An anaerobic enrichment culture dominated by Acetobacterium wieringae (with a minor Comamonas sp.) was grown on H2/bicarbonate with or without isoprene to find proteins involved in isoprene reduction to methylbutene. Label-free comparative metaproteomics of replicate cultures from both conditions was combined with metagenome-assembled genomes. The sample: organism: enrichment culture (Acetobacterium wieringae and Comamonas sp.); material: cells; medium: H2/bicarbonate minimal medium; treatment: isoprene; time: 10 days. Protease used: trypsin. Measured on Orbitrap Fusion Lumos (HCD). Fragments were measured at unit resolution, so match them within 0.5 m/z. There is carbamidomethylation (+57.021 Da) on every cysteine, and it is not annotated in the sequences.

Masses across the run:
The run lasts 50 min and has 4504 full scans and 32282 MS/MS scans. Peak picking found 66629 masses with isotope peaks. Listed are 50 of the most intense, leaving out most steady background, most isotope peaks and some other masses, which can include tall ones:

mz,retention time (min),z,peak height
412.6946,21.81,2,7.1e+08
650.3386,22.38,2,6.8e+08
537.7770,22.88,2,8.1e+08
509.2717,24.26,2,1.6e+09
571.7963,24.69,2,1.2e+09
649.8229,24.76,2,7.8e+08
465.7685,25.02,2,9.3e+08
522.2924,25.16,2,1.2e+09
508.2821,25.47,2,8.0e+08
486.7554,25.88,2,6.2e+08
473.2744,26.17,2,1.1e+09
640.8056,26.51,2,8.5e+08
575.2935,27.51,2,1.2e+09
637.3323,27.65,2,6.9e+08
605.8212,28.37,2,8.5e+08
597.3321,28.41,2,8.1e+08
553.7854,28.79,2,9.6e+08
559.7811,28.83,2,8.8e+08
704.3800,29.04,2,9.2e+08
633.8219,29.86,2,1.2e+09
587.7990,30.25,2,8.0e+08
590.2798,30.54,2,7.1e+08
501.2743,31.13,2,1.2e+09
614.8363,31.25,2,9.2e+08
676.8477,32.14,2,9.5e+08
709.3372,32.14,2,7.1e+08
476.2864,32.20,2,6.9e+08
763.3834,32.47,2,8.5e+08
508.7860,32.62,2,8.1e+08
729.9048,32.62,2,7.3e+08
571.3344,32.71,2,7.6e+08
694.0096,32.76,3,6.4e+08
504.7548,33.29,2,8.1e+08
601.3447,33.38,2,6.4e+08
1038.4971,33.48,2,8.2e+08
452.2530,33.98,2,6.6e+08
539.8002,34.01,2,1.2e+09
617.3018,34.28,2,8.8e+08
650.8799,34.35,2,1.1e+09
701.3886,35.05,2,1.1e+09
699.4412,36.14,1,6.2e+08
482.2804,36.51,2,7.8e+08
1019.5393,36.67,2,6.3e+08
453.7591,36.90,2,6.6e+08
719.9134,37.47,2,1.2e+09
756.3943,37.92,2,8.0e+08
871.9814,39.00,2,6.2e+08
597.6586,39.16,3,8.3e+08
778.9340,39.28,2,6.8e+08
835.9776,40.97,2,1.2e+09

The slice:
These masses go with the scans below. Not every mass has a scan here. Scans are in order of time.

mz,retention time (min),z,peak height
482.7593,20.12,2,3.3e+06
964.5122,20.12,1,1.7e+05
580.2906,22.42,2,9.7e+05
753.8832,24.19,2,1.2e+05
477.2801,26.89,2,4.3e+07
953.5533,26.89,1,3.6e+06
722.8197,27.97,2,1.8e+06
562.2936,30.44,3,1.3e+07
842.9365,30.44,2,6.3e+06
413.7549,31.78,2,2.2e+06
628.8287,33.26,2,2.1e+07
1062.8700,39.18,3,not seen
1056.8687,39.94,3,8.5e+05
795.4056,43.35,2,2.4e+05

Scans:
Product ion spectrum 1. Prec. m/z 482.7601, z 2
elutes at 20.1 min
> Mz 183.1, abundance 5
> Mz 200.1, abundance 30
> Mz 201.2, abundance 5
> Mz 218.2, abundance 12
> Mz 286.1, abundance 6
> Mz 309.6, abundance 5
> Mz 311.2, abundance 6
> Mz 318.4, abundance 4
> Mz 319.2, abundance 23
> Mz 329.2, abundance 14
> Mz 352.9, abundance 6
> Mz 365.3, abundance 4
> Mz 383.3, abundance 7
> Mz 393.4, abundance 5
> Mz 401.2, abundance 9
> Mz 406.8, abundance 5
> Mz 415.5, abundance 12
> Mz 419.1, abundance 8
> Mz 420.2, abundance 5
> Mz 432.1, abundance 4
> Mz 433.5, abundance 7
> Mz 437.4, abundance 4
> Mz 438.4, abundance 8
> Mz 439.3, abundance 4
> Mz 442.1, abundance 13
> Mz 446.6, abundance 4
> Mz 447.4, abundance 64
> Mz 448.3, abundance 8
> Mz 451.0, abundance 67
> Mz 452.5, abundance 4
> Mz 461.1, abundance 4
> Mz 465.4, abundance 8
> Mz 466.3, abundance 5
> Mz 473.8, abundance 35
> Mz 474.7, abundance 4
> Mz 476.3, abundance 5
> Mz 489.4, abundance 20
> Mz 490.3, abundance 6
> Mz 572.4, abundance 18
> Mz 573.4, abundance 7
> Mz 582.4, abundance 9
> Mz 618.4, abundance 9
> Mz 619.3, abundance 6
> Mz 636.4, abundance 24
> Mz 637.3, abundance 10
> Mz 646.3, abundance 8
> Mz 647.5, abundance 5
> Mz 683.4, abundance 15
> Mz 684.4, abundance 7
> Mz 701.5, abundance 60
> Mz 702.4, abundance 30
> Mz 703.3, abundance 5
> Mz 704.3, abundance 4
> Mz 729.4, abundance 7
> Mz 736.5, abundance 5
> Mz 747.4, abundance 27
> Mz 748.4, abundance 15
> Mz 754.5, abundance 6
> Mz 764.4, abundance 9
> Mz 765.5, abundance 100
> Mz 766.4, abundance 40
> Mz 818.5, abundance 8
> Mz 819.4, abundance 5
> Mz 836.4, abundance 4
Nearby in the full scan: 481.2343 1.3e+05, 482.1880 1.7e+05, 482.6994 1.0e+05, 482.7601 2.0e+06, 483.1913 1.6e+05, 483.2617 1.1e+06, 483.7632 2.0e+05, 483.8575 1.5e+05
First choice: AKEM[Oxidation]GITAK
Chance of being right: 99%
Peak assignments:
> Mz 183.1, abundance 5, label b2-NH3
> Mz 200.1, abundance 30, label b2
> Mz 201.2, abundance 5, label ?
> Mz 218.2, abundance 12, label y2
> Mz 286.1, abundance 6, label ?
> Mz 309.6, abundance 5, label ?
> Mz 311.2, abundance 6, label b3-H2O
> Mz 318.4, abundance 4, label ?
> Mz 319.2, abundance 23, label y3
> Mz 329.2, abundance 14, label b3
> Mz 352.9, abundance 6, label ?
> Mz 365.3, abundance 4, label ?
> Mz 383.3, abundance 7, label ?
> Mz 393.4, abundance 5, label ?
> Mz 401.2, abundance 9, label ?
> Mz 406.8, abundance 5, label ?
> Mz 415.5, abundance 12, label ?
> Mz 419.1, abundance 8, label ?
> Mz 420.2, abundance 5, label ?
> Mz 432.1, abundance 4, label ?
> Mz 433.5, abundance 7, label ?
> Mz 437.4, abundance 4, label ?
> Mz 438.4, abundance 8, label ?
> Mz 439.3, abundance 4, label ?
> Mz 442.1, abundance 13, label ?
> Mz 446.6, abundance 4, label ?
> Mz 447.4, abundance 64, label y8++
> Mz 448.3, abundance 8, label ?
> Mz 451.0, abundance 67, label ?
> Mz 452.5, abundance 4, label ?
> Mz 461.1, abundance 4, label ?
> Mz 465.4, abundance 8, label ?
> Mz 466.3, abundance 5, label ?
> Mz 473.8, abundance 35, label parent-H2O++
> Mz 474.7, abundance 4, label ?
> Mz 476.3, abundance 5, label b4
> Mz 489.4, abundance 20, label y5
> Mz 490.3, abundance 6, label y5 iso1
> Mz 572.4, abundance 18, label ?
> Mz 573.4, abundance 7, label ?
> Mz 582.4, abundance 9, label ?
> Mz 618.4, abundance 9, label y6-H2O or a6
> Mz 619.3, abundance 6, label ?
> Mz 636.4, abundance 24, label y6
> Mz 637.3, abundance 10, label y6 iso1
> Mz 646.3, abundance 8, label b6
> Mz 647.5, abundance 5, label ?
> Mz 683.4, abundance 15, label ?
> Mz 684.4, abundance 7, label ?
> Mz 701.5, abundance 60, label ?
> Mz 702.4, abundance 30, label ?
> Mz 703.3, abundance 5, label ?
> Mz 704.3, abundance 4, label ?
> Mz 729.4, abundance 7, label b7-H2O
> Mz 736.5, abundance 5, label ?
> Mz 747.4, abundance 27, label b7
> Mz 748.4, abundance 15, label ?
> Mz 754.5, abundance 6, label ?
> Mz 764.4, abundance 9, label ?
> Mz 765.5, abundance 100, label y7
> Mz 766.4, abundance 40, label y7 iso1
> Mz 818.5, abundance 8, label b8
> Mz 819.4, abundance 5, label b8 iso1
> Mz 836.4, abundance 4, label ?

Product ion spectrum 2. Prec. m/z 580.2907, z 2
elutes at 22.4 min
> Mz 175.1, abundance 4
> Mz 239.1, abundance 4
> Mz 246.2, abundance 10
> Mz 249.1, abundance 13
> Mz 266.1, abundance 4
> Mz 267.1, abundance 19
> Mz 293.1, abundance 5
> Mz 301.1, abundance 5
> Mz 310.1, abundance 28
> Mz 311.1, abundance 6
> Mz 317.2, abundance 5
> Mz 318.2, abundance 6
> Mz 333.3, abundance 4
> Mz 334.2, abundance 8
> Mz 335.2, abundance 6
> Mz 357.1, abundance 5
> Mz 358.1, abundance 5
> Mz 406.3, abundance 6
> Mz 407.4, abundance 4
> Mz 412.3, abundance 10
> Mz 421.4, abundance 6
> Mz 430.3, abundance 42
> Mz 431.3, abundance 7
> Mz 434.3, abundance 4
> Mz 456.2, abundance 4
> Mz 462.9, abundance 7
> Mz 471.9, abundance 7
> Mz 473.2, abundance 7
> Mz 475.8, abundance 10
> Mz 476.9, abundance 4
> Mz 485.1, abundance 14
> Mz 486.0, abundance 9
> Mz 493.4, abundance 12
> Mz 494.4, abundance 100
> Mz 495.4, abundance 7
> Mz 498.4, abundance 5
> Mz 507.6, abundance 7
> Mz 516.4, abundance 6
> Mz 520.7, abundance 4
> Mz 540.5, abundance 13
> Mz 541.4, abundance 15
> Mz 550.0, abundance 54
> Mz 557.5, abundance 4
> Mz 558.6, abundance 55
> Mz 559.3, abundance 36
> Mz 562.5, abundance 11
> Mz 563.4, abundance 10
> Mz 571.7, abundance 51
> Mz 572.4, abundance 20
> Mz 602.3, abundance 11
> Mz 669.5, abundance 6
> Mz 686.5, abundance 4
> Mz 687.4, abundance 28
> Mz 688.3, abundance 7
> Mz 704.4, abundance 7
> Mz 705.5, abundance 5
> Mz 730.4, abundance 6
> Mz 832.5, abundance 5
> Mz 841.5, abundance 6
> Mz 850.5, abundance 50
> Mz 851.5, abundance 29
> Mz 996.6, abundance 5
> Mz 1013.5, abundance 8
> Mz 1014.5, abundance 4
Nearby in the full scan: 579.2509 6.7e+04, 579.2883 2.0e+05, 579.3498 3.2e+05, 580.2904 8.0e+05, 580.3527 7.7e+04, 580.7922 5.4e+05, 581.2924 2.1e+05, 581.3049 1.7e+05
First choice: [Carbamyl]-EHYEKPSVK
Chance of being right: 85%
Peak assignments:
> Mz 175.1, abundance 4, label ?
> Mz 239.1, abundance 4, label ?
> Mz 246.2, abundance 10, label y2
> Mz 249.1, abundance 13, label ?
> Mz 266.1, abundance 4, label ?
> Mz 267.1, abundance 19, label ?
> Mz 293.1, abundance 5, label ?
> Mz 301.1, abundance 5, label ?
> Mz 310.1, abundance 28, label b2
> Mz 311.1, abundance 6, label ?
> Mz 317.2, abundance 5, label ?
> Mz 318.2, abundance 6, label ?
> Mz 333.3, abundance 4, label y3
> Mz 334.2, abundance 8, label ?
> Mz 335.2, abundance 6, label ?
> Mz 357.1, abundance 5, label ?
> Mz 358.1, abundance 5, label ?
> Mz 406.3, abundance 6, label ?
> Mz 407.4, abundance 4, label ?
> Mz 412.3, abundance 10, label y4-H2O
> Mz 421.4, abundance 6, label ?
> Mz 430.3, abundance 42, label y4
> Mz 431.3, abundance 7, label y4 iso1
> Mz 434.3, abundance 4, label ?
> Mz 456.2, abundance 4, label ?
> Mz 462.9, abundance 7, label ?
> Mz 471.9, abundance 7, label ?
> Mz 473.2, abundance 7, label b3
> Mz 475.8, abundance 10, label ?
> Mz 476.9, abundance 4, label ?
> Mz 485.1, abundance 14, label ?
> Mz 486.0, abundance 9, label ?
> Mz 493.4, abundance 12, label ?
> Mz 494.4, abundance 100, label y8++
> Mz 495.4, abundance 7, label ?
> Mz 498.4, abundance 5, label ?
> Mz 507.6, abundance 7, label ?
> Mz 516.4, abundance 6, label ?
> Mz 520.7, abundance 4, label ?
> Mz 540.5, abundance 13, label ?
> Mz 541.4, abundance 15, label y5-NH3
> Mz 550.0, abundance 54, label ?
> Mz 557.5, abundance 4, label ?
> Mz 558.6, abundance 55, label ?
> Mz 559.3, abundance 36, label ?
> Mz 562.5, abundance 11, label ?
> Mz 563.4, abundance 10, label ?
> Mz 571.7, abundance 51, label parent-H2O++
> Mz 572.4, abundance 20, label ?
> Mz 602.3, abundance 11, label b4
> Mz 669.5, abundance 6, label y6-H2O
> Mz 686.5, abundance 4, label ?
> Mz 687.4, abundance 28, label y6
> Mz 688.3, abundance 7, label y6 iso1
> Mz 704.4, abundance 7, label ?
> Mz 705.5, abundance 5, label ?
> Mz 730.4, abundance 6, label b5
> Mz 832.5, abundance 5, label y7-H2O
> Mz 841.5, abundance 6, label ?
> Mz 850.5, abundance 50, label y7
> Mz 851.5, abundance 29, label y7 iso1
> Mz 996.6, abundance 5, label ?
> Mz 1013.5, abundance 8, label b8
> Mz 1014.5, abundance 4, label b8 iso1

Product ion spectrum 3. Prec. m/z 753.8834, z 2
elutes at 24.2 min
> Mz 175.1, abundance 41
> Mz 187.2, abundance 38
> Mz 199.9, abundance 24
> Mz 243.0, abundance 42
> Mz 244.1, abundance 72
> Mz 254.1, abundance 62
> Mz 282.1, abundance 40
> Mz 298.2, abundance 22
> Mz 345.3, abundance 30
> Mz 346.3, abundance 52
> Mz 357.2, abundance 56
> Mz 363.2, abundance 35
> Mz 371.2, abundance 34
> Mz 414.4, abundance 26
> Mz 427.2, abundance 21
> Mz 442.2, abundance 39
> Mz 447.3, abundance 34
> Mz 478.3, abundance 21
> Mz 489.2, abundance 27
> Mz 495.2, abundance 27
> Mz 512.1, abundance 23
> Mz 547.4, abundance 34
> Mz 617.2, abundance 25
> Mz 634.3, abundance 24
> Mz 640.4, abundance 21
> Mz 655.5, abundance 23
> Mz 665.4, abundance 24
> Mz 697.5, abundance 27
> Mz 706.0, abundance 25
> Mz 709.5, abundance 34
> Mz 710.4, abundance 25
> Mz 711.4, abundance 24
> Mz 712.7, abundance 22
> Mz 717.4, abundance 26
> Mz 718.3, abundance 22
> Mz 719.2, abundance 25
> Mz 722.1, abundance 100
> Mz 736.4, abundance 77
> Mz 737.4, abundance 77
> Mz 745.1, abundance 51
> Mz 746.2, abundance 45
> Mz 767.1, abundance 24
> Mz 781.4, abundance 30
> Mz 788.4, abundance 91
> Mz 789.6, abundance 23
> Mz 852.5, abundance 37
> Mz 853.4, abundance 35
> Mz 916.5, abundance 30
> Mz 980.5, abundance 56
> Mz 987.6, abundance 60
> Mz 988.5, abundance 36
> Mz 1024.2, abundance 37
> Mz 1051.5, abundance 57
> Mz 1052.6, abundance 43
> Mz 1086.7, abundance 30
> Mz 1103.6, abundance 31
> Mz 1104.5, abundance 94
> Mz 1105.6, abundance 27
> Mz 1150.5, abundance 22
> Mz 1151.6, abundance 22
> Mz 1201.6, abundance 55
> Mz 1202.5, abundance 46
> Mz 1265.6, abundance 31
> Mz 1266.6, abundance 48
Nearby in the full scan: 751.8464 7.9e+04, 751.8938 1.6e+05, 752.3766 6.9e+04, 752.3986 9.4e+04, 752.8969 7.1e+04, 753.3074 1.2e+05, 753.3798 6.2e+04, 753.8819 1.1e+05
First choice: LKDVAQAM[Oxidation]GVDTSR
Chance of being right: 99%
Peak assignments:
> Mz 175.1, abundance 41, label y1
> Mz 187.2, abundance 38, label ?
> Mz 199.9, abundance 24, label ?
> Mz 243.0, abundance 42, label ?
> Mz 244.1, abundance 72, label ?
> Mz 254.1, abundance 62, label ?
> Mz 282.1, abundance 40, label ?
> Mz 298.2, abundance 22, label ?
> Mz 345.3, abundance 30, label y3-H2O
> Mz 346.3, abundance 52, label ?
> Mz 357.2, abundance 56, label b3
> Mz 363.2, abundance 35, label y3
> Mz 371.2, abundance 34, label ?
> Mz 414.4, abundance 26, label ?
> Mz 427.2, abundance 21, label ?
> Mz 442.2, abundance 39, label ?
> Mz 447.3, abundance 34, label ?
> Mz 478.3, abundance 21, label y4
> Mz 489.2, abundance 27, label ?
> Mz 495.2, abundance 27, label ?
> Mz 512.1, abundance 23, label ?
> Mz 547.4, abundance 34, label ?
> Mz 617.2, abundance 25, label y6-NH3
> Mz 634.3, abundance 24, label y6
> Mz 640.4, abundance 21, label ?
> Mz 655.5, abundance 23, label b6
> Mz 665.4, abundance 24, label ?
> Mz 697.5, abundance 27, label y13++
> Mz 706.0, abundance 25, label ?
> Mz 709.5, abundance 34, label ?
> Mz 710.4, abundance 25, label ?
> Mz 711.4, abundance 24, label ?
> Mz 712.7, abundance 22, label ?
> Mz 717.4, abundance 26, label ?
> Mz 718.3, abundance 22, label ?
> Mz 719.2, abundance 25, label ?
> Mz 722.1, abundance 100, label ?
> Mz 736.4, abundance 77, label ?
> Mz 737.4, abundance 77, label ?
> Mz 745.1, abundance 51, label parent-H2O++
> Mz 746.2, abundance 45, label ?
> Mz 767.1, abundance 24, label ?
> Mz 781.4, abundance 30, label y7
> Mz 788.4, abundance 91, label ?
> Mz 789.6, abundance 23, label ?
> Mz 852.5, abundance 37, label y8
> Mz 853.4, abundance 35, label ?
> Mz 916.5, abundance 30, label ?
> Mz 980.5, abundance 56, label y9
> Mz 987.6, abundance 60, label ?
> Mz 988.5, abundance 36, label ?
> Mz 1024.2, abundance 37, label ?
> Mz 1051.5, abundance 57, label y10
> Mz 1052.6, abundance 43, label y10 iso1
> Mz 1086.7, abundance 30, label ?
> Mz 1103.6, abundance 31, label ?
> Mz 1104.5, abundance 94, label ?
> Mz 1105.6, abundance 27, label ?
> Mz 1150.5, abundance 22, label y11
> Mz 1151.6, abundance 22, label ?
> Mz 1201.6, abundance 55, label ?
> Mz 1202.5, abundance 46, label ?
> Mz 1265.6, abundance 31, label y12
> Mz 1266.6, abundance 48, label ?

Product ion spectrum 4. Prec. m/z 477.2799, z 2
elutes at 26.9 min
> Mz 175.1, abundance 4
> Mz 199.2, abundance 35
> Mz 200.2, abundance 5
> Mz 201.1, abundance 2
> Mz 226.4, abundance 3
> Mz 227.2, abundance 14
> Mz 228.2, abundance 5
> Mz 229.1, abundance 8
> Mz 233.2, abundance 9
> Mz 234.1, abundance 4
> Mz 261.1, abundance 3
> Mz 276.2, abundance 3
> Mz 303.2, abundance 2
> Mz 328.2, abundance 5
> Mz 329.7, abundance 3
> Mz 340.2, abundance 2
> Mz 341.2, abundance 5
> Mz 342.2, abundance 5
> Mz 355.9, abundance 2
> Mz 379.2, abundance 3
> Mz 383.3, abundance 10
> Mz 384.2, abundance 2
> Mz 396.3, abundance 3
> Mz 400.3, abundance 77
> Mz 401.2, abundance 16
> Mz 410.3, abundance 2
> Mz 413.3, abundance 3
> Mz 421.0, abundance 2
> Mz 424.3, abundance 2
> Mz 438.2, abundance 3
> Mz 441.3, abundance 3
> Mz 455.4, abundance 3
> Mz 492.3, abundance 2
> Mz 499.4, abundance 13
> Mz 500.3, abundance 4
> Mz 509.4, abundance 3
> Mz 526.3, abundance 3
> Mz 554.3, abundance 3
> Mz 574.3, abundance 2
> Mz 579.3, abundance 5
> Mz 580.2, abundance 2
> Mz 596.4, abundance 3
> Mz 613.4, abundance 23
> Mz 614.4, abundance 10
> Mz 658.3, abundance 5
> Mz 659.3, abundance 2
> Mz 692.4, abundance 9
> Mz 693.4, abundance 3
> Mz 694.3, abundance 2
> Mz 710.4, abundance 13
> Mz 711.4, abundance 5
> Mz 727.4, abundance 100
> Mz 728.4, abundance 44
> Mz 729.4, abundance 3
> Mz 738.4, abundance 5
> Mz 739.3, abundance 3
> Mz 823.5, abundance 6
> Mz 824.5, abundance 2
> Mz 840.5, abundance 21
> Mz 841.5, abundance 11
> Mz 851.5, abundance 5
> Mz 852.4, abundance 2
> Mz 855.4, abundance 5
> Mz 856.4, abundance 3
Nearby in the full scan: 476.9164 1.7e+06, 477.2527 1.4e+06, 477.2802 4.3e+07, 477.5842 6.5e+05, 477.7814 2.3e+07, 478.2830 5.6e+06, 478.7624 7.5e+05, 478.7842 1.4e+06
First choice: ILNNVPGAR
Chance of being right: 99%
Peak assignments:
> Mz 175.1, abundance 4, label y1
> Mz 199.2, abundance 35, label a2
> Mz 200.2, abundance 5, label ?
> Mz 201.1, abundance 2, label ?
> Mz 226.4, abundance 3, label ?
> Mz 227.2, abundance 14, label b2
> Mz 228.2, abundance 5, label ?
> Mz 229.1, abundance 8, label y2-NH3
> Mz 233.2, abundance 9, label ?
> Mz 234.1, abundance 4, label ?
> Mz 261.1, abundance 3, label ?
> Mz 276.2, abundance 3, label ?
> Mz 303.2, abundance 2, label y3
> Mz 328.2, abundance 5, label ?
> Mz 329.7, abundance 3, label ?
> Mz 340.2, abundance 2, label ?
> Mz 341.2, abundance 5, label b3
> Mz 342.2, abundance 5, label ?
> Mz 355.9, abundance 2, label ?
> Mz 379.2, abundance 3, label ?
> Mz 383.3, abundance 10, label y4-NH3
> Mz 384.2, abundance 2, label y4-NH3 iso1
> Mz 396.3, abundance 3, label ?
> Mz 400.3, abundance 77, label y4
> Mz 401.2, abundance 16, label y4 iso1
> Mz 410.3, abundance 2, label ?
> Mz 413.3, abundance 3, label ?
> Mz 421.0, abundance 2, label ?
> Mz 424.3, abundance 2, label ?
> Mz 438.2, abundance 3, label b4-NH3
> Mz 441.3, abundance 3, label ?
> Mz 455.4, abundance 3, label b4
> Mz 492.3, abundance 2, label ?
> Mz 499.4, abundance 13, label y5
> Mz 500.3, abundance 4, label y5 iso1
> Mz 509.4, abundance 3, label ?
> Mz 526.3, abundance 3, label ?
> Mz 554.3, abundance 3, label b5
> Mz 574.3, abundance 2, label ?
> Mz 579.3, abundance 5, label ?
> Mz 580.2, abundance 2, label ?
> Mz 596.4, abundance 3, label y6-NH3
> Mz 613.4, abundance 23, label y6
> Mz 614.4, abundance 10, label y6 iso1
> Mz 658.3, abundance 5, label ?
> Mz 659.3, abundance 2, label ?
> Mz 692.4, abundance 9, label ?
> Mz 693.4, abundance 3, label ?
> Mz 694.3, abundance 2, label ?
> Mz 710.4, abundance 13, label y7-NH3
> Mz 711.4, abundance 5, label y7-NH3 iso1
> Mz 727.4, abundance 100, label y7
> Mz 728.4, abundance 44, label y7 iso1
> Mz 729.4, abundance 3, label ?
> Mz 738.4, abundance 5, label ?
> Mz 739.3, abundance 3, label ?
> Mz 823.5, abundance 6, label y8-NH3
> Mz 824.5, abundance 2, label y8-NH3 iso1
> Mz 840.5, abundance 21, label y8
> Mz 841.5, abundance 11, label y8 iso1
> Mz 851.5, abundance 5, label ?
> Mz 852.4, abundance 2, label ?
> Mz 855.4, abundance 5, label ?
> Mz 856.4, abundance 3, label ?

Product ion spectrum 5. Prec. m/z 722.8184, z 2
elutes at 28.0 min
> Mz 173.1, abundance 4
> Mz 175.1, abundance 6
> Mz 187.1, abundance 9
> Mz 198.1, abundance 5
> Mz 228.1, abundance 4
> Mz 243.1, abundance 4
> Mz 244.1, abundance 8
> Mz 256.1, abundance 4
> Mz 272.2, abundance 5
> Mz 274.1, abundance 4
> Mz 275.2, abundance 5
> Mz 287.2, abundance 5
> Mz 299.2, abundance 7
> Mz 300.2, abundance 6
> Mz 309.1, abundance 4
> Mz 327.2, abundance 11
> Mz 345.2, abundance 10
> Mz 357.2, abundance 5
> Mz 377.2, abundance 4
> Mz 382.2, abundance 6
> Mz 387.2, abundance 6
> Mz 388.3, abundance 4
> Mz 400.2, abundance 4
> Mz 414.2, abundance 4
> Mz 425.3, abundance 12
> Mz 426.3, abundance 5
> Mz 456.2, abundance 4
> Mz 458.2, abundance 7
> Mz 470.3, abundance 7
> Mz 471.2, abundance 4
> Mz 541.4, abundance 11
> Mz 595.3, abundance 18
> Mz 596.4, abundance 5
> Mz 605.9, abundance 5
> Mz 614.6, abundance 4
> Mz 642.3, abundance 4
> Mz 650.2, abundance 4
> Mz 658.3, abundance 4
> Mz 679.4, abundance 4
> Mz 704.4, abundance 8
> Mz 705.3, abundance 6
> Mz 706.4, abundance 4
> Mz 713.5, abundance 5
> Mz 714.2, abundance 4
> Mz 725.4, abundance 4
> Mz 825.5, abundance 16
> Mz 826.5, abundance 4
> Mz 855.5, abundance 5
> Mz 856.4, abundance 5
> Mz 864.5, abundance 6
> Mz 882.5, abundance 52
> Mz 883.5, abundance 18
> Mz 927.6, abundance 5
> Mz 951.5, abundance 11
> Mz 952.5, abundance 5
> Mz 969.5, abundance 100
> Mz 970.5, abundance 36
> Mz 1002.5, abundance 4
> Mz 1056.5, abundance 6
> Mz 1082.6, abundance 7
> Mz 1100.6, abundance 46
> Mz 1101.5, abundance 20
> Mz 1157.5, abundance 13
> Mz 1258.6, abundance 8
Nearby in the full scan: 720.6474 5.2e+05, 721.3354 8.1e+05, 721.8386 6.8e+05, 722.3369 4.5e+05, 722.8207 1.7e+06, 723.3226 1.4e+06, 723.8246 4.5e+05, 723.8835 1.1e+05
First choice: ADGTMSGTEGLSYR
Chance of being right: 90%
Peak assignments:
> Mz 173.1, abundance 4, label ?
> Mz 175.1, abundance 6, label y1
> Mz 187.1, abundance 9, label b2
> Mz 198.1, abundance 5, label ?
> Mz 228.1, abundance 4, label ?
> Mz 243.1, abundance 4, label ?
> Mz 244.1, abundance 8, label b3
> Mz 256.1, abundance 4, label ?
> Mz 272.2, abundance 5, label ?
> Mz 274.1, abundance 4, label ?
> Mz 275.2, abundance 5, label ?
> Mz 287.2, abundance 5, label ?
> Mz 299.2, abundance 7, label ?
> Mz 300.2, abundance 6, label ?
> Mz 309.1, abundance 4, label ?
> Mz 327.2, abundance 11, label b4-H2O
> Mz 345.2, abundance 10, label b4
> Mz 357.2, abundance 5, label ?
> Mz 377.2, abundance 4, label ?
> Mz 382.2, abundance 6, label ?
> Mz 387.2, abundance 6, label ?
> Mz 388.3, abundance 4, label ?
> Mz 400.2, abundance 4, label ?
> Mz 414.2, abundance 4, label ?
> Mz 425.3, abundance 12, label y3
> Mz 426.3, abundance 5, label y3 iso1
> Mz 456.2, abundance 4, label ?
> Mz 458.2, abundance 7, label b5-H2O
> Mz 470.3, abundance 7, label ?
> Mz 471.2, abundance 4, label ?
> Mz 541.4, abundance 11, label ?
> Mz 595.3, abundance 18, label y5
> Mz 596.4, abundance 5, label y5 iso1
> Mz 605.9, abundance 5, label ?
> Mz 614.6, abundance 4, label ?
> Mz 642.3, abundance 4, label ?
> Mz 650.2, abundance 4, label ?
> Mz 658.3, abundance 4, label ?
> Mz 679.4, abundance 4, label ?
> Mz 704.4, abundance 8, label ?
> Mz 705.3, abundance 6, label ?
> Mz 706.4, abundance 4, label ?
> Mz 713.5, abundance 5, label ?
> Mz 714.2, abundance 4, label ?
> Mz 725.4, abundance 4, label ?
> Mz 825.5, abundance 16, label y7
> Mz 826.5, abundance 4, label y7 iso1
> Mz 855.5, abundance 5, label ?
> Mz 856.4, abundance 5, label ?
> Mz 864.5, abundance 6, label y8-H2O
> Mz 882.5, abundance 52, label y8
> Mz 883.5, abundance 18, label y8 iso1
> Mz 927.6, abundance 5, label ?
> Mz 951.5, abundance 11, label y9-H2O
> Mz 952.5, abundance 5, label ?
> Mz 969.5, abundance 100, label y9
> Mz 970.5, abundance 36, label y9 iso1
> Mz 1002.5, abundance 4, label b11-H2O
> Mz 1056.5, abundance 6, label ?
> Mz 1082.6, abundance 7, label y10-H2O
> Mz 1100.6, abundance 46, label y10
> Mz 1101.5, abundance 20, label y10 iso1
> Mz 1157.5, abundance 13, label ?
> Mz 1258.6, abundance 8, label y12

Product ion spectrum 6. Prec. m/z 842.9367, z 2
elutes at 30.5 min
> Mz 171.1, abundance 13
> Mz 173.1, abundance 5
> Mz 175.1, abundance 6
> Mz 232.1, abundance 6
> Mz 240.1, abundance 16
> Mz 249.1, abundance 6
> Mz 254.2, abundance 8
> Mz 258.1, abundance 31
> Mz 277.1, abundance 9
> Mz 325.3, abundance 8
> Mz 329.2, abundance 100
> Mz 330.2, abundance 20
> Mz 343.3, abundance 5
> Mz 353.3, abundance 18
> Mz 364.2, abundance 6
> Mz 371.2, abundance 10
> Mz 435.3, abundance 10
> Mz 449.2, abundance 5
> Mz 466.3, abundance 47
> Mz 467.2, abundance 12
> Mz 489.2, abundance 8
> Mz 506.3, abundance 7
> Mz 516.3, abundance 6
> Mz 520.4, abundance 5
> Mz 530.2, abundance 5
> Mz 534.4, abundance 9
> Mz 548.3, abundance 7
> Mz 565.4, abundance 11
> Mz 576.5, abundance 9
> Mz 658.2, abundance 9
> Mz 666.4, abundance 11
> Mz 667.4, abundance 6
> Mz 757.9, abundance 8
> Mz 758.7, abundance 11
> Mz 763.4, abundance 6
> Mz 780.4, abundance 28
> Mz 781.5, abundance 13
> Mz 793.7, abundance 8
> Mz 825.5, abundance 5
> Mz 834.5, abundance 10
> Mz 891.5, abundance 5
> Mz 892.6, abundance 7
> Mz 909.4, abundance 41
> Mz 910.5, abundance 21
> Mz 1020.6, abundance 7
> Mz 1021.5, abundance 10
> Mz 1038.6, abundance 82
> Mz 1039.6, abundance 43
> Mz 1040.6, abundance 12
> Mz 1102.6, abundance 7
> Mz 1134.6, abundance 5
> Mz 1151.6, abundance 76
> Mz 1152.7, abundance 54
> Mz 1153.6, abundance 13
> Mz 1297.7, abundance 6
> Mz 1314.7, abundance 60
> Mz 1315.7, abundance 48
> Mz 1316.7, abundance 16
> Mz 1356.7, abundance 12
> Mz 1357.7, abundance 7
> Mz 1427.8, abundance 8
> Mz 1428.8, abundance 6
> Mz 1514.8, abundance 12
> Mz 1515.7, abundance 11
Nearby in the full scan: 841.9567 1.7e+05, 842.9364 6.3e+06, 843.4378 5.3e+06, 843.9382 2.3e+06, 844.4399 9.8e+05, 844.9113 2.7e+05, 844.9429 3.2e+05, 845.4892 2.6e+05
First choice: VASLYLEENTVHPGR
Chance of being right: 99%
Peak assignments:
> Mz 171.1, abundance 13, label b2
> Mz 173.1, abundance 5, label ?
> Mz 175.1, abundance 6, label y1
> Mz 232.1, abundance 6, label y2
> Mz 240.1, abundance 16, label b3-H2O
> Mz 249.1, abundance 6, label ?
> Mz 254.2, abundance 8, label ?
> Mz 258.1, abundance 31, label b3
> Mz 277.1, abundance 9, label ?
> Mz 325.3, abundance 8, label ?
> Mz 329.2, abundance 100, label y3
> Mz 330.2, abundance 20, label ?
> Mz 343.3, abundance 5, label a4
> Mz 353.3, abundance 18, label b4-H2O
> Mz 364.2, abundance 6, label ?
> Mz 371.2, abundance 10, label b4
> Mz 435.3, abundance 10, label ?
> Mz 449.2, abundance 5, label y4-NH3
> Mz 466.3, abundance 47, label y4
> Mz 467.2, abundance 12, label y4 iso1
> Mz 489.2, abundance 8, label ?
> Mz 506.3, abundance 7, label a5
> Mz 516.3, abundance 6, label b5-H2O
> Mz 520.4, abundance 5, label ?
> Mz 530.2, abundance 5, label ?
> Mz 534.4, abundance 9, label b5
> Mz 548.3, abundance 7, label y5-NH3
> Mz 565.4, abundance 11, label y5
> Mz 576.5, abundance 9, label y10++
> Mz 658.2, abundance 9, label y11++
> Mz 666.4, abundance 11, label y6
> Mz 667.4, abundance 6, label y6 iso1
> Mz 757.9, abundance 8, label y13++
> Mz 758.7, abundance 11, label ?
> Mz 763.4, abundance 6, label y7-NH3
> Mz 780.4, abundance 28, label y7
> Mz 781.5, abundance 13, label y7 iso1
> Mz 793.7, abundance 8, label y14++
> Mz 825.5, abundance 5, label ?
> Mz 834.5, abundance 10, label ?
> Mz 891.5, abundance 5, label y8-H2O
> Mz 892.6, abundance 7, label y8-NH3
> Mz 909.4, abundance 41, label y8
> Mz 910.5, abundance 21, label y8 iso1
> Mz 1020.6, abundance 7, label y9-H2O
> Mz 1021.5, abundance 10, label y9-NH3
> Mz 1038.6, abundance 82, label y9
> Mz 1039.6, abundance 43, label y9 iso1
> Mz 1040.6, abundance 12, label ?
> Mz 1102.6, abundance 7, label b10-H2O
> Mz 1134.6, abundance 5, label y10-NH3
> Mz 1151.6, abundance 76, label y10
> Mz 1152.7, abundance 54, label y10 iso1
> Mz 1153.6, abundance 13, label ?
> Mz 1297.7, abundance 6, label y11-NH3
> Mz 1314.7, abundance 60, label y11
> Mz 1315.7, abundance 48, label y11 iso1
> Mz 1316.7, abundance 16, label ?
> Mz 1356.7, abundance 12, label b12
> Mz 1357.7, abundance 7, label b12 iso1
> Mz 1427.8, abundance 8, label y12
> Mz 1428.8, abundance 6, label y12 iso1
> Mz 1514.8, abundance 12, label y13
> Mz 1515.7, abundance 11, label y13 iso1

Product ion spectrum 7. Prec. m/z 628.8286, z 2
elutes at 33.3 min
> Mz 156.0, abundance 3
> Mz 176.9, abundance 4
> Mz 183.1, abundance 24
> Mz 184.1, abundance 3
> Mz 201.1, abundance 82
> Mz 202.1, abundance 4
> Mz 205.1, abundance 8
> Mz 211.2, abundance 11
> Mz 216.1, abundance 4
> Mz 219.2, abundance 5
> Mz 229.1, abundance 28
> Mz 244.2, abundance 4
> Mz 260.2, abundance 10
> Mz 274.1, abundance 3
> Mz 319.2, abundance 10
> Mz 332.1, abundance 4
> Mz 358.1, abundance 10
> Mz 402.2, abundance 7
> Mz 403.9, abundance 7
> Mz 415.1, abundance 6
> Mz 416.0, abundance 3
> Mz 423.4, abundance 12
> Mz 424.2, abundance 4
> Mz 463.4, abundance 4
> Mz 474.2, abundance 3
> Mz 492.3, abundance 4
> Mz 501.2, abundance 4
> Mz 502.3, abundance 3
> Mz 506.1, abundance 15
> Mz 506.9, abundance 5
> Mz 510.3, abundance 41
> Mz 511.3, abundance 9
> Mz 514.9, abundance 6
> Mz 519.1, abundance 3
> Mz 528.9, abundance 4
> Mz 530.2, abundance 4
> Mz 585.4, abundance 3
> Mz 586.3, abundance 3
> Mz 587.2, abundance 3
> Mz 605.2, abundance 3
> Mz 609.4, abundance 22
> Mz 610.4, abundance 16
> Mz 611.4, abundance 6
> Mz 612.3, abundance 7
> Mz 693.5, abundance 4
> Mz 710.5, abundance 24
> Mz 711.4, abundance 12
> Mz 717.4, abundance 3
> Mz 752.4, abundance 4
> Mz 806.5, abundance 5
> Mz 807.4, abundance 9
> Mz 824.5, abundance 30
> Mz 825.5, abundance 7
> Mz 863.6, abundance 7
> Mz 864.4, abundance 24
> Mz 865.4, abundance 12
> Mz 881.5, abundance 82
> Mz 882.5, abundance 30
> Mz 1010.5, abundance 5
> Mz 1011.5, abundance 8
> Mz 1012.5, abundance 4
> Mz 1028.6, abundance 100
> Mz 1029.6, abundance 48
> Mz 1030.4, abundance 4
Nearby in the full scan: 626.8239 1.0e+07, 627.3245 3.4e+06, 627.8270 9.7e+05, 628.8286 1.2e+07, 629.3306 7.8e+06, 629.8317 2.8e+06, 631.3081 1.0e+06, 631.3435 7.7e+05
First choice: EVFGNTVSYLK
Chance of being right: 99%
Peak assignments:
> Mz 156.0, abundance 3, label ?
> Mz 176.9, abundance 4, label ?
> Mz 183.1, abundance 24, label ?
> Mz 184.1, abundance 3, label ?
> Mz 201.1, abundance 82, label a2
> Mz 202.1, abundance 4, label ?
> Mz 205.1, abundance 8, label ?
> Mz 211.2, abundance 11, label b2-H2O
> Mz 216.1, abundance 4, label ?
> Mz 219.2, abundance 5, label ?
> Mz 229.1, abundance 28, label b2
> Mz 244.2, abundance 4, label ?
> Mz 260.2, abundance 10, label y2
> Mz 274.1, abundance 3, label ?
> Mz 319.2, abundance 10, label ?
> Mz 332.1, abundance 4, label ?
> Mz 358.1, abundance 10, label b3-H2O
> Mz 402.2, abundance 7, label ?
> Mz 403.9, abundance 7, label ?
> Mz 415.1, abundance 6, label ?
> Mz 416.0, abundance 3, label ?
> Mz 423.4, abundance 12, label y3
> Mz 424.2, abundance 4, label y3 iso1
> Mz 463.4, abundance 4, label ?
> Mz 474.2, abundance 3, label ?
> Mz 492.3, abundance 4, label y4-H2O
> Mz 501.2, abundance 4, label ?
> Mz 502.3, abundance 3, label ?
> Mz 506.1, abundance 15, label ?
> Mz 506.9, abundance 5, label ?
> Mz 510.3, abundance 41, label y4
> Mz 511.3, abundance 9, label y4 iso1
> Mz 514.9, abundance 6, label y9++
> Mz 519.1, abundance 3, label ?
> Mz 528.9, abundance 4, label ?
> Mz 530.2, abundance 4, label b5-NH3
> Mz 585.4, abundance 3, label ?
> Mz 586.3, abundance 3, label ?
> Mz 587.2, abundance 3, label ?
> Mz 605.2, abundance 3, label ?
> Mz 609.4, abundance 22, label y5
> Mz 610.4, abundance 16, label ?
> Mz 611.4, abundance 6, label ?
> Mz 612.3, abundance 7, label ?
> Mz 693.5, abundance 4, label y6-NH3
> Mz 710.5, abundance 24, label y6
> Mz 711.4, abundance 12, label y6 iso1
> Mz 717.4, abundance 3, label ?
> Mz 752.4, abundance 4, label ?
> Mz 806.5, abundance 5, label ?
> Mz 807.4, abundance 9, label y7-NH3
> Mz 824.5, abundance 30, label y7
> Mz 825.5, abundance 7, label y7 iso1
> Mz 863.6, abundance 7, label y8-H2O
> Mz 864.4, abundance 24, label y8-NH3
> Mz 865.4, abundance 12, label y8-NH3 iso1
> Mz 881.5, abundance 82, label y8
> Mz 882.5, abundance 30, label y8 iso1
> Mz 1010.5, abundance 5, label y9-H2O
> Mz 1011.5, abundance 8, label y9-NH3
> Mz 1012.5, abundance 4, label y9-NH3 iso1
> Mz 1028.6, abundance 100, label y9
> Mz 1029.6, abundance 48, label y9 iso1
> Mz 1030.4, abundance 4, label ?

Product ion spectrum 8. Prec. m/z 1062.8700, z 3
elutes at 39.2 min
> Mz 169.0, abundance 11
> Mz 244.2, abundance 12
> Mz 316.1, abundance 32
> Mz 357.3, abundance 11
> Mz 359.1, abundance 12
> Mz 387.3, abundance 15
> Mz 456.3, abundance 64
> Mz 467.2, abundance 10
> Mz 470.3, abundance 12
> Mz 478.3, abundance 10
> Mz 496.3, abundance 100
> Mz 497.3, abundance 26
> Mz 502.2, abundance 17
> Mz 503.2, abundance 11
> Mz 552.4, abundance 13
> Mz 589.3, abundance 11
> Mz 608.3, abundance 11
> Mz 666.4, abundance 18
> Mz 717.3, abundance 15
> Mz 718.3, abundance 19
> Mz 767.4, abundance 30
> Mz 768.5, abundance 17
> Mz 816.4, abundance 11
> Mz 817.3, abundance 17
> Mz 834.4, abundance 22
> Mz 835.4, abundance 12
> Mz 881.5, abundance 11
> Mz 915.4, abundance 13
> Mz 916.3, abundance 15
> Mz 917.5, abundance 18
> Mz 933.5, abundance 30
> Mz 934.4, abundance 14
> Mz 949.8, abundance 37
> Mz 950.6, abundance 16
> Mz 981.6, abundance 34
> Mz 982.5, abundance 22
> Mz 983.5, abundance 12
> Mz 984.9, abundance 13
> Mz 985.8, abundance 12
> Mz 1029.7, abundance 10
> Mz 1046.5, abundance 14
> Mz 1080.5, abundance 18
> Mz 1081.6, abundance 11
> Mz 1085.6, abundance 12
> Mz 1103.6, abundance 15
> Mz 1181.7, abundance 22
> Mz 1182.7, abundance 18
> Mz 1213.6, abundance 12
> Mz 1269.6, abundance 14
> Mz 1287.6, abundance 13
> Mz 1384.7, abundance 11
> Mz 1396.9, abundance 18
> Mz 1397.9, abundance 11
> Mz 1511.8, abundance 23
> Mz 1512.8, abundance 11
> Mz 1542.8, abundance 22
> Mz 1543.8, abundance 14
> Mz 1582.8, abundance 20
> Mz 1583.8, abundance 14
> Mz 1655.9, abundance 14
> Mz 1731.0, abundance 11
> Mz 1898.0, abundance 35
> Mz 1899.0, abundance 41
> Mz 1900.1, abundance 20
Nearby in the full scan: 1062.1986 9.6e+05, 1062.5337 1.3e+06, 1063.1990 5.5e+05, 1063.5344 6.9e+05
First choice: QGM[Oxidation]ASDEVVIGLAPAFADSQTVTITGIPHDK at M+2
Chance of being right: 98%
Peak assignments:
> Mz 169.0, abundance 11, label b2-NH3
> Mz 244.2, abundance 12, label y2-H2O
> Mz 316.1, abundance 32, label b3-NH3
> Mz 357.3, abundance 11, label ?
> Mz 359.1, abundance 12, label ?
> Mz 387.3, abundance 15, label b4-NH3
> Mz 456.3, abundance 64, label ?
> Mz 467.2, abundance 10, label b9++
> Mz 470.3, abundance 12, label ?
> Mz 478.3, abundance 10, label y4-H2O
> Mz 496.3, abundance 100, label y4
> Mz 497.3, abundance 26, label y4 iso1
> Mz 502.2, abundance 17, label ?
> Mz 503.2, abundance 11, label ?
> Mz 552.4, abundance 13, label b11++
> Mz 589.3, abundance 11, label ?
> Mz 608.3, abundance 11, label ?
> Mz 666.4, abundance 18, label y6
> Mz 717.3, abundance 15, label b7-H2O
> Mz 718.3, abundance 19, label b7-NH3
> Mz 767.4, abundance 30, label y7
> Mz 768.5, abundance 17, label y7 iso1
> Mz 816.4, abundance 11, label b8-H2O
> Mz 817.3, abundance 17, label b8-NH3
> Mz 834.4, abundance 22, label b8
> Mz 835.4, abundance 12, label b8 iso1
> Mz 881.5, abundance 11, label ?
> Mz 915.4, abundance 13, label b9-H2O
> Mz 916.3, abundance 15, label ?
> Mz 917.5, abundance 18, label ?
> Mz 933.5, abundance 30, label b9
> Mz 934.4, abundance 14, label b9 iso1
> Mz 949.8, abundance 37, label y18++
> Mz 950.6, abundance 16, label ?
> Mz 981.6, abundance 34, label y9
> Mz 982.5, abundance 22, label y9 iso1
> Mz 983.5, abundance 12, label ?
> Mz 984.9, abundance 13, label y19++
> Mz 985.8, abundance 12, label ?
> Mz 1029.7, abundance 10, label ?
> Mz 1046.5, abundance 14, label b10
> Mz 1080.5, abundance 18, label y10
> Mz 1081.6, abundance 11, label y10 iso1
> Mz 1085.6, abundance 12, label b11-H2O
> Mz 1103.6, abundance 15, label b11
> Mz 1181.7, abundance 22, label y11
> Mz 1182.7, abundance 18, label y11 iso1
> Mz 1213.6, abundance 12, label ?
> Mz 1269.6, abundance 14, label b13-H2O
> Mz 1287.6, abundance 13, label b13
> Mz 1384.7, abundance 11, label b14
> Mz 1396.9, abundance 18, label y13
> Mz 1397.9, abundance 11, label y13 iso1
> Mz 1511.8, abundance 23, label y14
> Mz 1512.8, abundance 11, label y14 iso1
> Mz 1542.8, abundance 22, label ?
> Mz 1543.8, abundance 14, label ?
> Mz 1582.8, abundance 20, label y15
> Mz 1583.8, abundance 14, label y15 iso1
> Mz 1655.9, abundance 14, label b17-H2O
> Mz 1731.0, abundance 11, label ?
> Mz 1898.0, abundance 35, label y18
> Mz 1899.0, abundance 41, label y18 iso1
> Mz 1900.1, abundance 20, label ?

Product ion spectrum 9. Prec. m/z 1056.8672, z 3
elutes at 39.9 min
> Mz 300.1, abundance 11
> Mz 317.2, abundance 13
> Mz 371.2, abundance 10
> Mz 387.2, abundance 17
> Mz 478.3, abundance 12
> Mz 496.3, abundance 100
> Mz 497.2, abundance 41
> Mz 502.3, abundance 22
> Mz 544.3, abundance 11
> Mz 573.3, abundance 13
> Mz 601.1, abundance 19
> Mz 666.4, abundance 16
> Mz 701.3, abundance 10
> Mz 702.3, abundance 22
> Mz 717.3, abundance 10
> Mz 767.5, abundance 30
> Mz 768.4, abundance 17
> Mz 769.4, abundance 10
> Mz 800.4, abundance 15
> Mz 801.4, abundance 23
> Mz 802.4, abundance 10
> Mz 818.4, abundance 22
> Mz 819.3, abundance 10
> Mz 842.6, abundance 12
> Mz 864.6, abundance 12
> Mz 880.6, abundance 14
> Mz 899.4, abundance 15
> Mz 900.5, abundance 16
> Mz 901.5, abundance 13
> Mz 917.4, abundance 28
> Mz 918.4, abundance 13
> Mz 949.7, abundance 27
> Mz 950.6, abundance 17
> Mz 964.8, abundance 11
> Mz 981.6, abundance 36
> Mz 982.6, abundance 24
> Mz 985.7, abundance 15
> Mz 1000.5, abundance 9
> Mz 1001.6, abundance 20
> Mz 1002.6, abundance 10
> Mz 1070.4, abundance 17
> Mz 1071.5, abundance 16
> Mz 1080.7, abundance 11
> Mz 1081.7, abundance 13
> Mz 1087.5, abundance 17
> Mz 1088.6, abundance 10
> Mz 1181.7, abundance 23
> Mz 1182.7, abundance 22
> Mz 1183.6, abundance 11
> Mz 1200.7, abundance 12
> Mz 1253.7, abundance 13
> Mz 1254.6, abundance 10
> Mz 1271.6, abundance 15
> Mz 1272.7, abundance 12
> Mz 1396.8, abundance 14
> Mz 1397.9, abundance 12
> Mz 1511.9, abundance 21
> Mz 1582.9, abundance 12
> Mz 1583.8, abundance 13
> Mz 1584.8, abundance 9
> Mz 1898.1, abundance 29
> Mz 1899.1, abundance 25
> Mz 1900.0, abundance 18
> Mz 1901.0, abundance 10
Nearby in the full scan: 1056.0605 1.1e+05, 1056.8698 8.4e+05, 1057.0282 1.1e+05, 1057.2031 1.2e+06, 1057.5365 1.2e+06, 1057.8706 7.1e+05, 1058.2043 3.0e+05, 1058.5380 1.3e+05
First choice: QGMASDEVVIGLAPAFADSQTVTITGIPHDK
Chance of being right: 99%
Peak assignments:
> Mz 300.1, abundance 11, label b3-NH3
> Mz 317.2, abundance 13, label b3
> Mz 371.2, abundance 10, label b4-NH3
> Mz 387.2, abundance 17, label ?
> Mz 478.3, abundance 12, label y4-H2O
> Mz 496.3, abundance 100, label y4
> Mz 497.2, abundance 41, label y4 iso1
> Mz 502.3, abundance 22, label ?
> Mz 544.3, abundance 11, label b11++
> Mz 573.3, abundance 13, label b6-NH3
> Mz 601.1, abundance 19, label y17+++ or b12++
> Mz 666.4, abundance 16, label y6
> Mz 701.3, abundance 10, label b7-H2O
> Mz 702.3, abundance 22, label b7-NH3
> Mz 717.3, abundance 10, label ?
> Mz 767.5, abundance 30, label y7
> Mz 768.4, abundance 17, label y7 iso1
> Mz 769.4, abundance 10, label ?
> Mz 800.4, abundance 15, label b8-H2O
> Mz 801.4, abundance 23, label b8-NH3
> Mz 802.4, abundance 10, label b8-NH3 iso1
> Mz 818.4, abundance 22, label b8
> Mz 819.3, abundance 10, label b8 iso1
> Mz 842.6, abundance 12, label ?
> Mz 864.6, abundance 12, label ?
> Mz 880.6, abundance 14, label y8
> Mz 899.4, abundance 15, label b9-H2O
> Mz 900.5, abundance 16, label ?
> Mz 901.5, abundance 13, label ?
> Mz 917.4, abundance 28, label b9
> Mz 918.4, abundance 13, label b9 iso1
> Mz 949.7, abundance 27, label y18++
> Mz 950.6, abundance 17, label ?
> Mz 964.8, abundance 11, label ?
> Mz 981.6, abundance 36, label y9
> Mz 982.6, abundance 24, label y9 iso1
> Mz 985.7, abundance 15, label ?
> Mz 1000.5, abundance 9, label ?
> Mz 1001.6, abundance 20, label ?
> Mz 1002.6, abundance 10, label ?
> Mz 1070.4, abundance 17, label ?
> Mz 1071.5, abundance 16, label ?
> Mz 1080.7, abundance 11, label y10
> Mz 1081.7, abundance 13, label ?
> Mz 1087.5, abundance 17, label b11
> Mz 1088.6, abundance 10, label b11 iso1
> Mz 1181.7, abundance 23, label y11
> Mz 1182.7, abundance 22, label ?
> Mz 1183.6, abundance 11, label ?
> Mz 1200.7, abundance 12, label b12
> Mz 1253.7, abundance 13, label b13-H2O
> Mz 1254.6, abundance 10, label ?
> Mz 1271.6, abundance 15, label b13
> Mz 1272.7, abundance 12, label b13 iso1
> Mz 1396.8, abundance 14, label y13
> Mz 1397.9, abundance 12, label y13 iso1
> Mz 1511.9, abundance 21, label y14 or b30++
> Mz 1582.9, abundance 12, label y15
> Mz 1583.8, abundance 13, label y15 iso1
> Mz 1584.8, abundance 9, label ?
> Mz 1898.1, abundance 29, label y18
> Mz 1899.1, abundance 25, label y18 iso1
> Mz 1900.0, abundance 18, label ?
> Mz 1901.0, abundance 10, label ?

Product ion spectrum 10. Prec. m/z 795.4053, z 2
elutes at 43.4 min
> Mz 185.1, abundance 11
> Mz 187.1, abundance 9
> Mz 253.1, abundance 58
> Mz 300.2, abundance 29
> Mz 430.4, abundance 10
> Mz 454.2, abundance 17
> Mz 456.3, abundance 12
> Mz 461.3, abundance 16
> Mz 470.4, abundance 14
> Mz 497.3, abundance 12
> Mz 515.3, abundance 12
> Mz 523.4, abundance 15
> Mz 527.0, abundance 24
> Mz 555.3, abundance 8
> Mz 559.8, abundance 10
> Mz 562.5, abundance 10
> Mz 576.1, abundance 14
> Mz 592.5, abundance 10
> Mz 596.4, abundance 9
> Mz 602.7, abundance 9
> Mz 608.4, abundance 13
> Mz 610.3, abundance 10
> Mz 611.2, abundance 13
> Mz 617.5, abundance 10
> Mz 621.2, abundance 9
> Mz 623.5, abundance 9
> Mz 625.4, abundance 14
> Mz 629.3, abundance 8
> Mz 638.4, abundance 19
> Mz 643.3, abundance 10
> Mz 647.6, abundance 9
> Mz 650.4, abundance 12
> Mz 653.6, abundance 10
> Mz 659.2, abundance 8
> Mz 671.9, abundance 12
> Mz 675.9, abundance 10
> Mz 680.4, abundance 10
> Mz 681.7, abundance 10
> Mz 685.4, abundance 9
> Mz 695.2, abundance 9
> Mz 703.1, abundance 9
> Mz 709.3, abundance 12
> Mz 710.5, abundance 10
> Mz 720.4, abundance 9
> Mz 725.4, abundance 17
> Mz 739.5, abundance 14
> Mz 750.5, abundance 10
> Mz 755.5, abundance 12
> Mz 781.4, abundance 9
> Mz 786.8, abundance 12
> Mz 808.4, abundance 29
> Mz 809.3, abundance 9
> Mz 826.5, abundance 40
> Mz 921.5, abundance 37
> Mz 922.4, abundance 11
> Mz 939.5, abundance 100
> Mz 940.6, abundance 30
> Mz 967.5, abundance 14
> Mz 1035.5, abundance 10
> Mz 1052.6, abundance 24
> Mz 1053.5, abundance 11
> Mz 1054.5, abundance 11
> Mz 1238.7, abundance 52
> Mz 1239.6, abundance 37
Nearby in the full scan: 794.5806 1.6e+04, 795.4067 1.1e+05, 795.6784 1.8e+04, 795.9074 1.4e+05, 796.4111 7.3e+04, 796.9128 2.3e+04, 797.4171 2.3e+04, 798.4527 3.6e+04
First choice: SPSPQLDTILADVYA
Chance of being right: 99%
Peak assignments:
> Mz 185.1, abundance 11, label b2
> Mz 187.1, abundance 9, label ?
> Mz 253.1, abundance 58, label y2
> Mz 300.2, abundance 29, label ?
> Mz 430.4, abundance 10, label ?
> Mz 454.2, abundance 17, label ?
> Mz 456.3, abundance 12, label ?
> Mz 461.3, abundance 16, label ?
> Mz 470.4, abundance 14, label ?
> Mz 497.3, abundance 12, label b5
> Mz 515.3, abundance 12, label ?
> Mz 523.4, abundance 15, label ?
> Mz 527.0, abundance 24, label ?
> Mz 555.3, abundance 8, label ?
> Mz 559.8, abundance 10, label ?
> Mz 562.5, abundance 10, label ?
> Mz 576.1, abundance 14, label ?
> Mz 592.5, abundance 10, label ?
> Mz 596.4, abundance 9, label ?
> Mz 602.7, abundance 9, label ?
> Mz 608.4, abundance 13, label ?
> Mz 610.3, abundance 10, label b6
> Mz 611.2, abundance 13, label ?
> Mz 617.5, abundance 10, label ?
> Mz 621.2, abundance 9, label ?
> Mz 623.5, abundance 9, label ?
> Mz 625.4, abundance 14, label ?
> Mz 629.3, abundance 8, label ?
> Mz 638.4, abundance 19, label ?
> Mz 643.3, abundance 10, label ?
> Mz 647.6, abundance 9, label ?
> Mz 650.4, abundance 12, label ?
> Mz 653.6, abundance 10, label ?
> Mz 659.2, abundance 8, label ?
> Mz 671.9, abundance 12, label ?
> Mz 675.9, abundance 10, label ?
> Mz 680.4, abundance 10, label ?
> Mz 681.7, abundance 10, label ?
> Mz 685.4, abundance 9, label ?
> Mz 695.2, abundance 9, label ?
> Mz 703.1, abundance 9, label ?
> Mz 709.3, abundance 12, label ?
> Mz 710.5, abundance 10, label ?
> Mz 720.4, abundance 9, label ?
> Mz 725.4, abundance 17, label b7
> Mz 739.5, abundance 14, label ?
> Mz 750.5, abundance 10, label ?
> Mz 755.5, abundance 12, label ?
> Mz 781.4, abundance 9, label ?
> Mz 786.8, abundance 12, label ?
> Mz 808.4, abundance 29, label b8-H2O
> Mz 809.3, abundance 9, label b8-H2O iso1
> Mz 826.5, abundance 40, label b8
> Mz 921.5, abundance 37, label b9-H2O
> Mz 922.4, abundance 11, label b9-H2O iso1
> Mz 939.5, abundance 100, label b9
> Mz 940.6, abundance 30, label b9 iso1
> Mz 967.5, abundance 14, label ?
> Mz 1035.5, abundance 10, label b10-NH3
> Mz 1052.6, abundance 24, label b10
> Mz 1053.5, abundance 11, label b10 iso1
> Mz 1054.5, abundance 11, label ?
> Mz 1238.7, abundance 52, label b12
> Mz 1239.6, abundance 37, label b12 iso1

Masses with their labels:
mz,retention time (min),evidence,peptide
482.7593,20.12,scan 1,AKEM[Oxidation]GITAK
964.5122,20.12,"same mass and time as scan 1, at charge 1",AKEM[Oxidation]GITAK
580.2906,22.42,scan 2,[Carbamyl]-EHYEKPSVK
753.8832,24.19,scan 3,LKDVAQAM[Oxidation]GVDTSR
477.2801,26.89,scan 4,ILNNVPGAR
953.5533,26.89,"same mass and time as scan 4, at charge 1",ILNNVPGAR
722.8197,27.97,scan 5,ADGTMSGTEGLSYR
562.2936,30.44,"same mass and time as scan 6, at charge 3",VASLYLEENTVHPGR
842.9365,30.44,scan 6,VASLYLEENTVHPGR
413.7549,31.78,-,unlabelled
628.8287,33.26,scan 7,EVFGNTVSYLK
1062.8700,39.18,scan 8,QGM[Oxidation]ASDEVVIGLAPAFADSQTVTITGIPHDK at M+2
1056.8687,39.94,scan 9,QGMASDEVVIGLAPAFADSQTVTITGIPHDK
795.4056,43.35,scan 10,SPSPQLDTILADVYA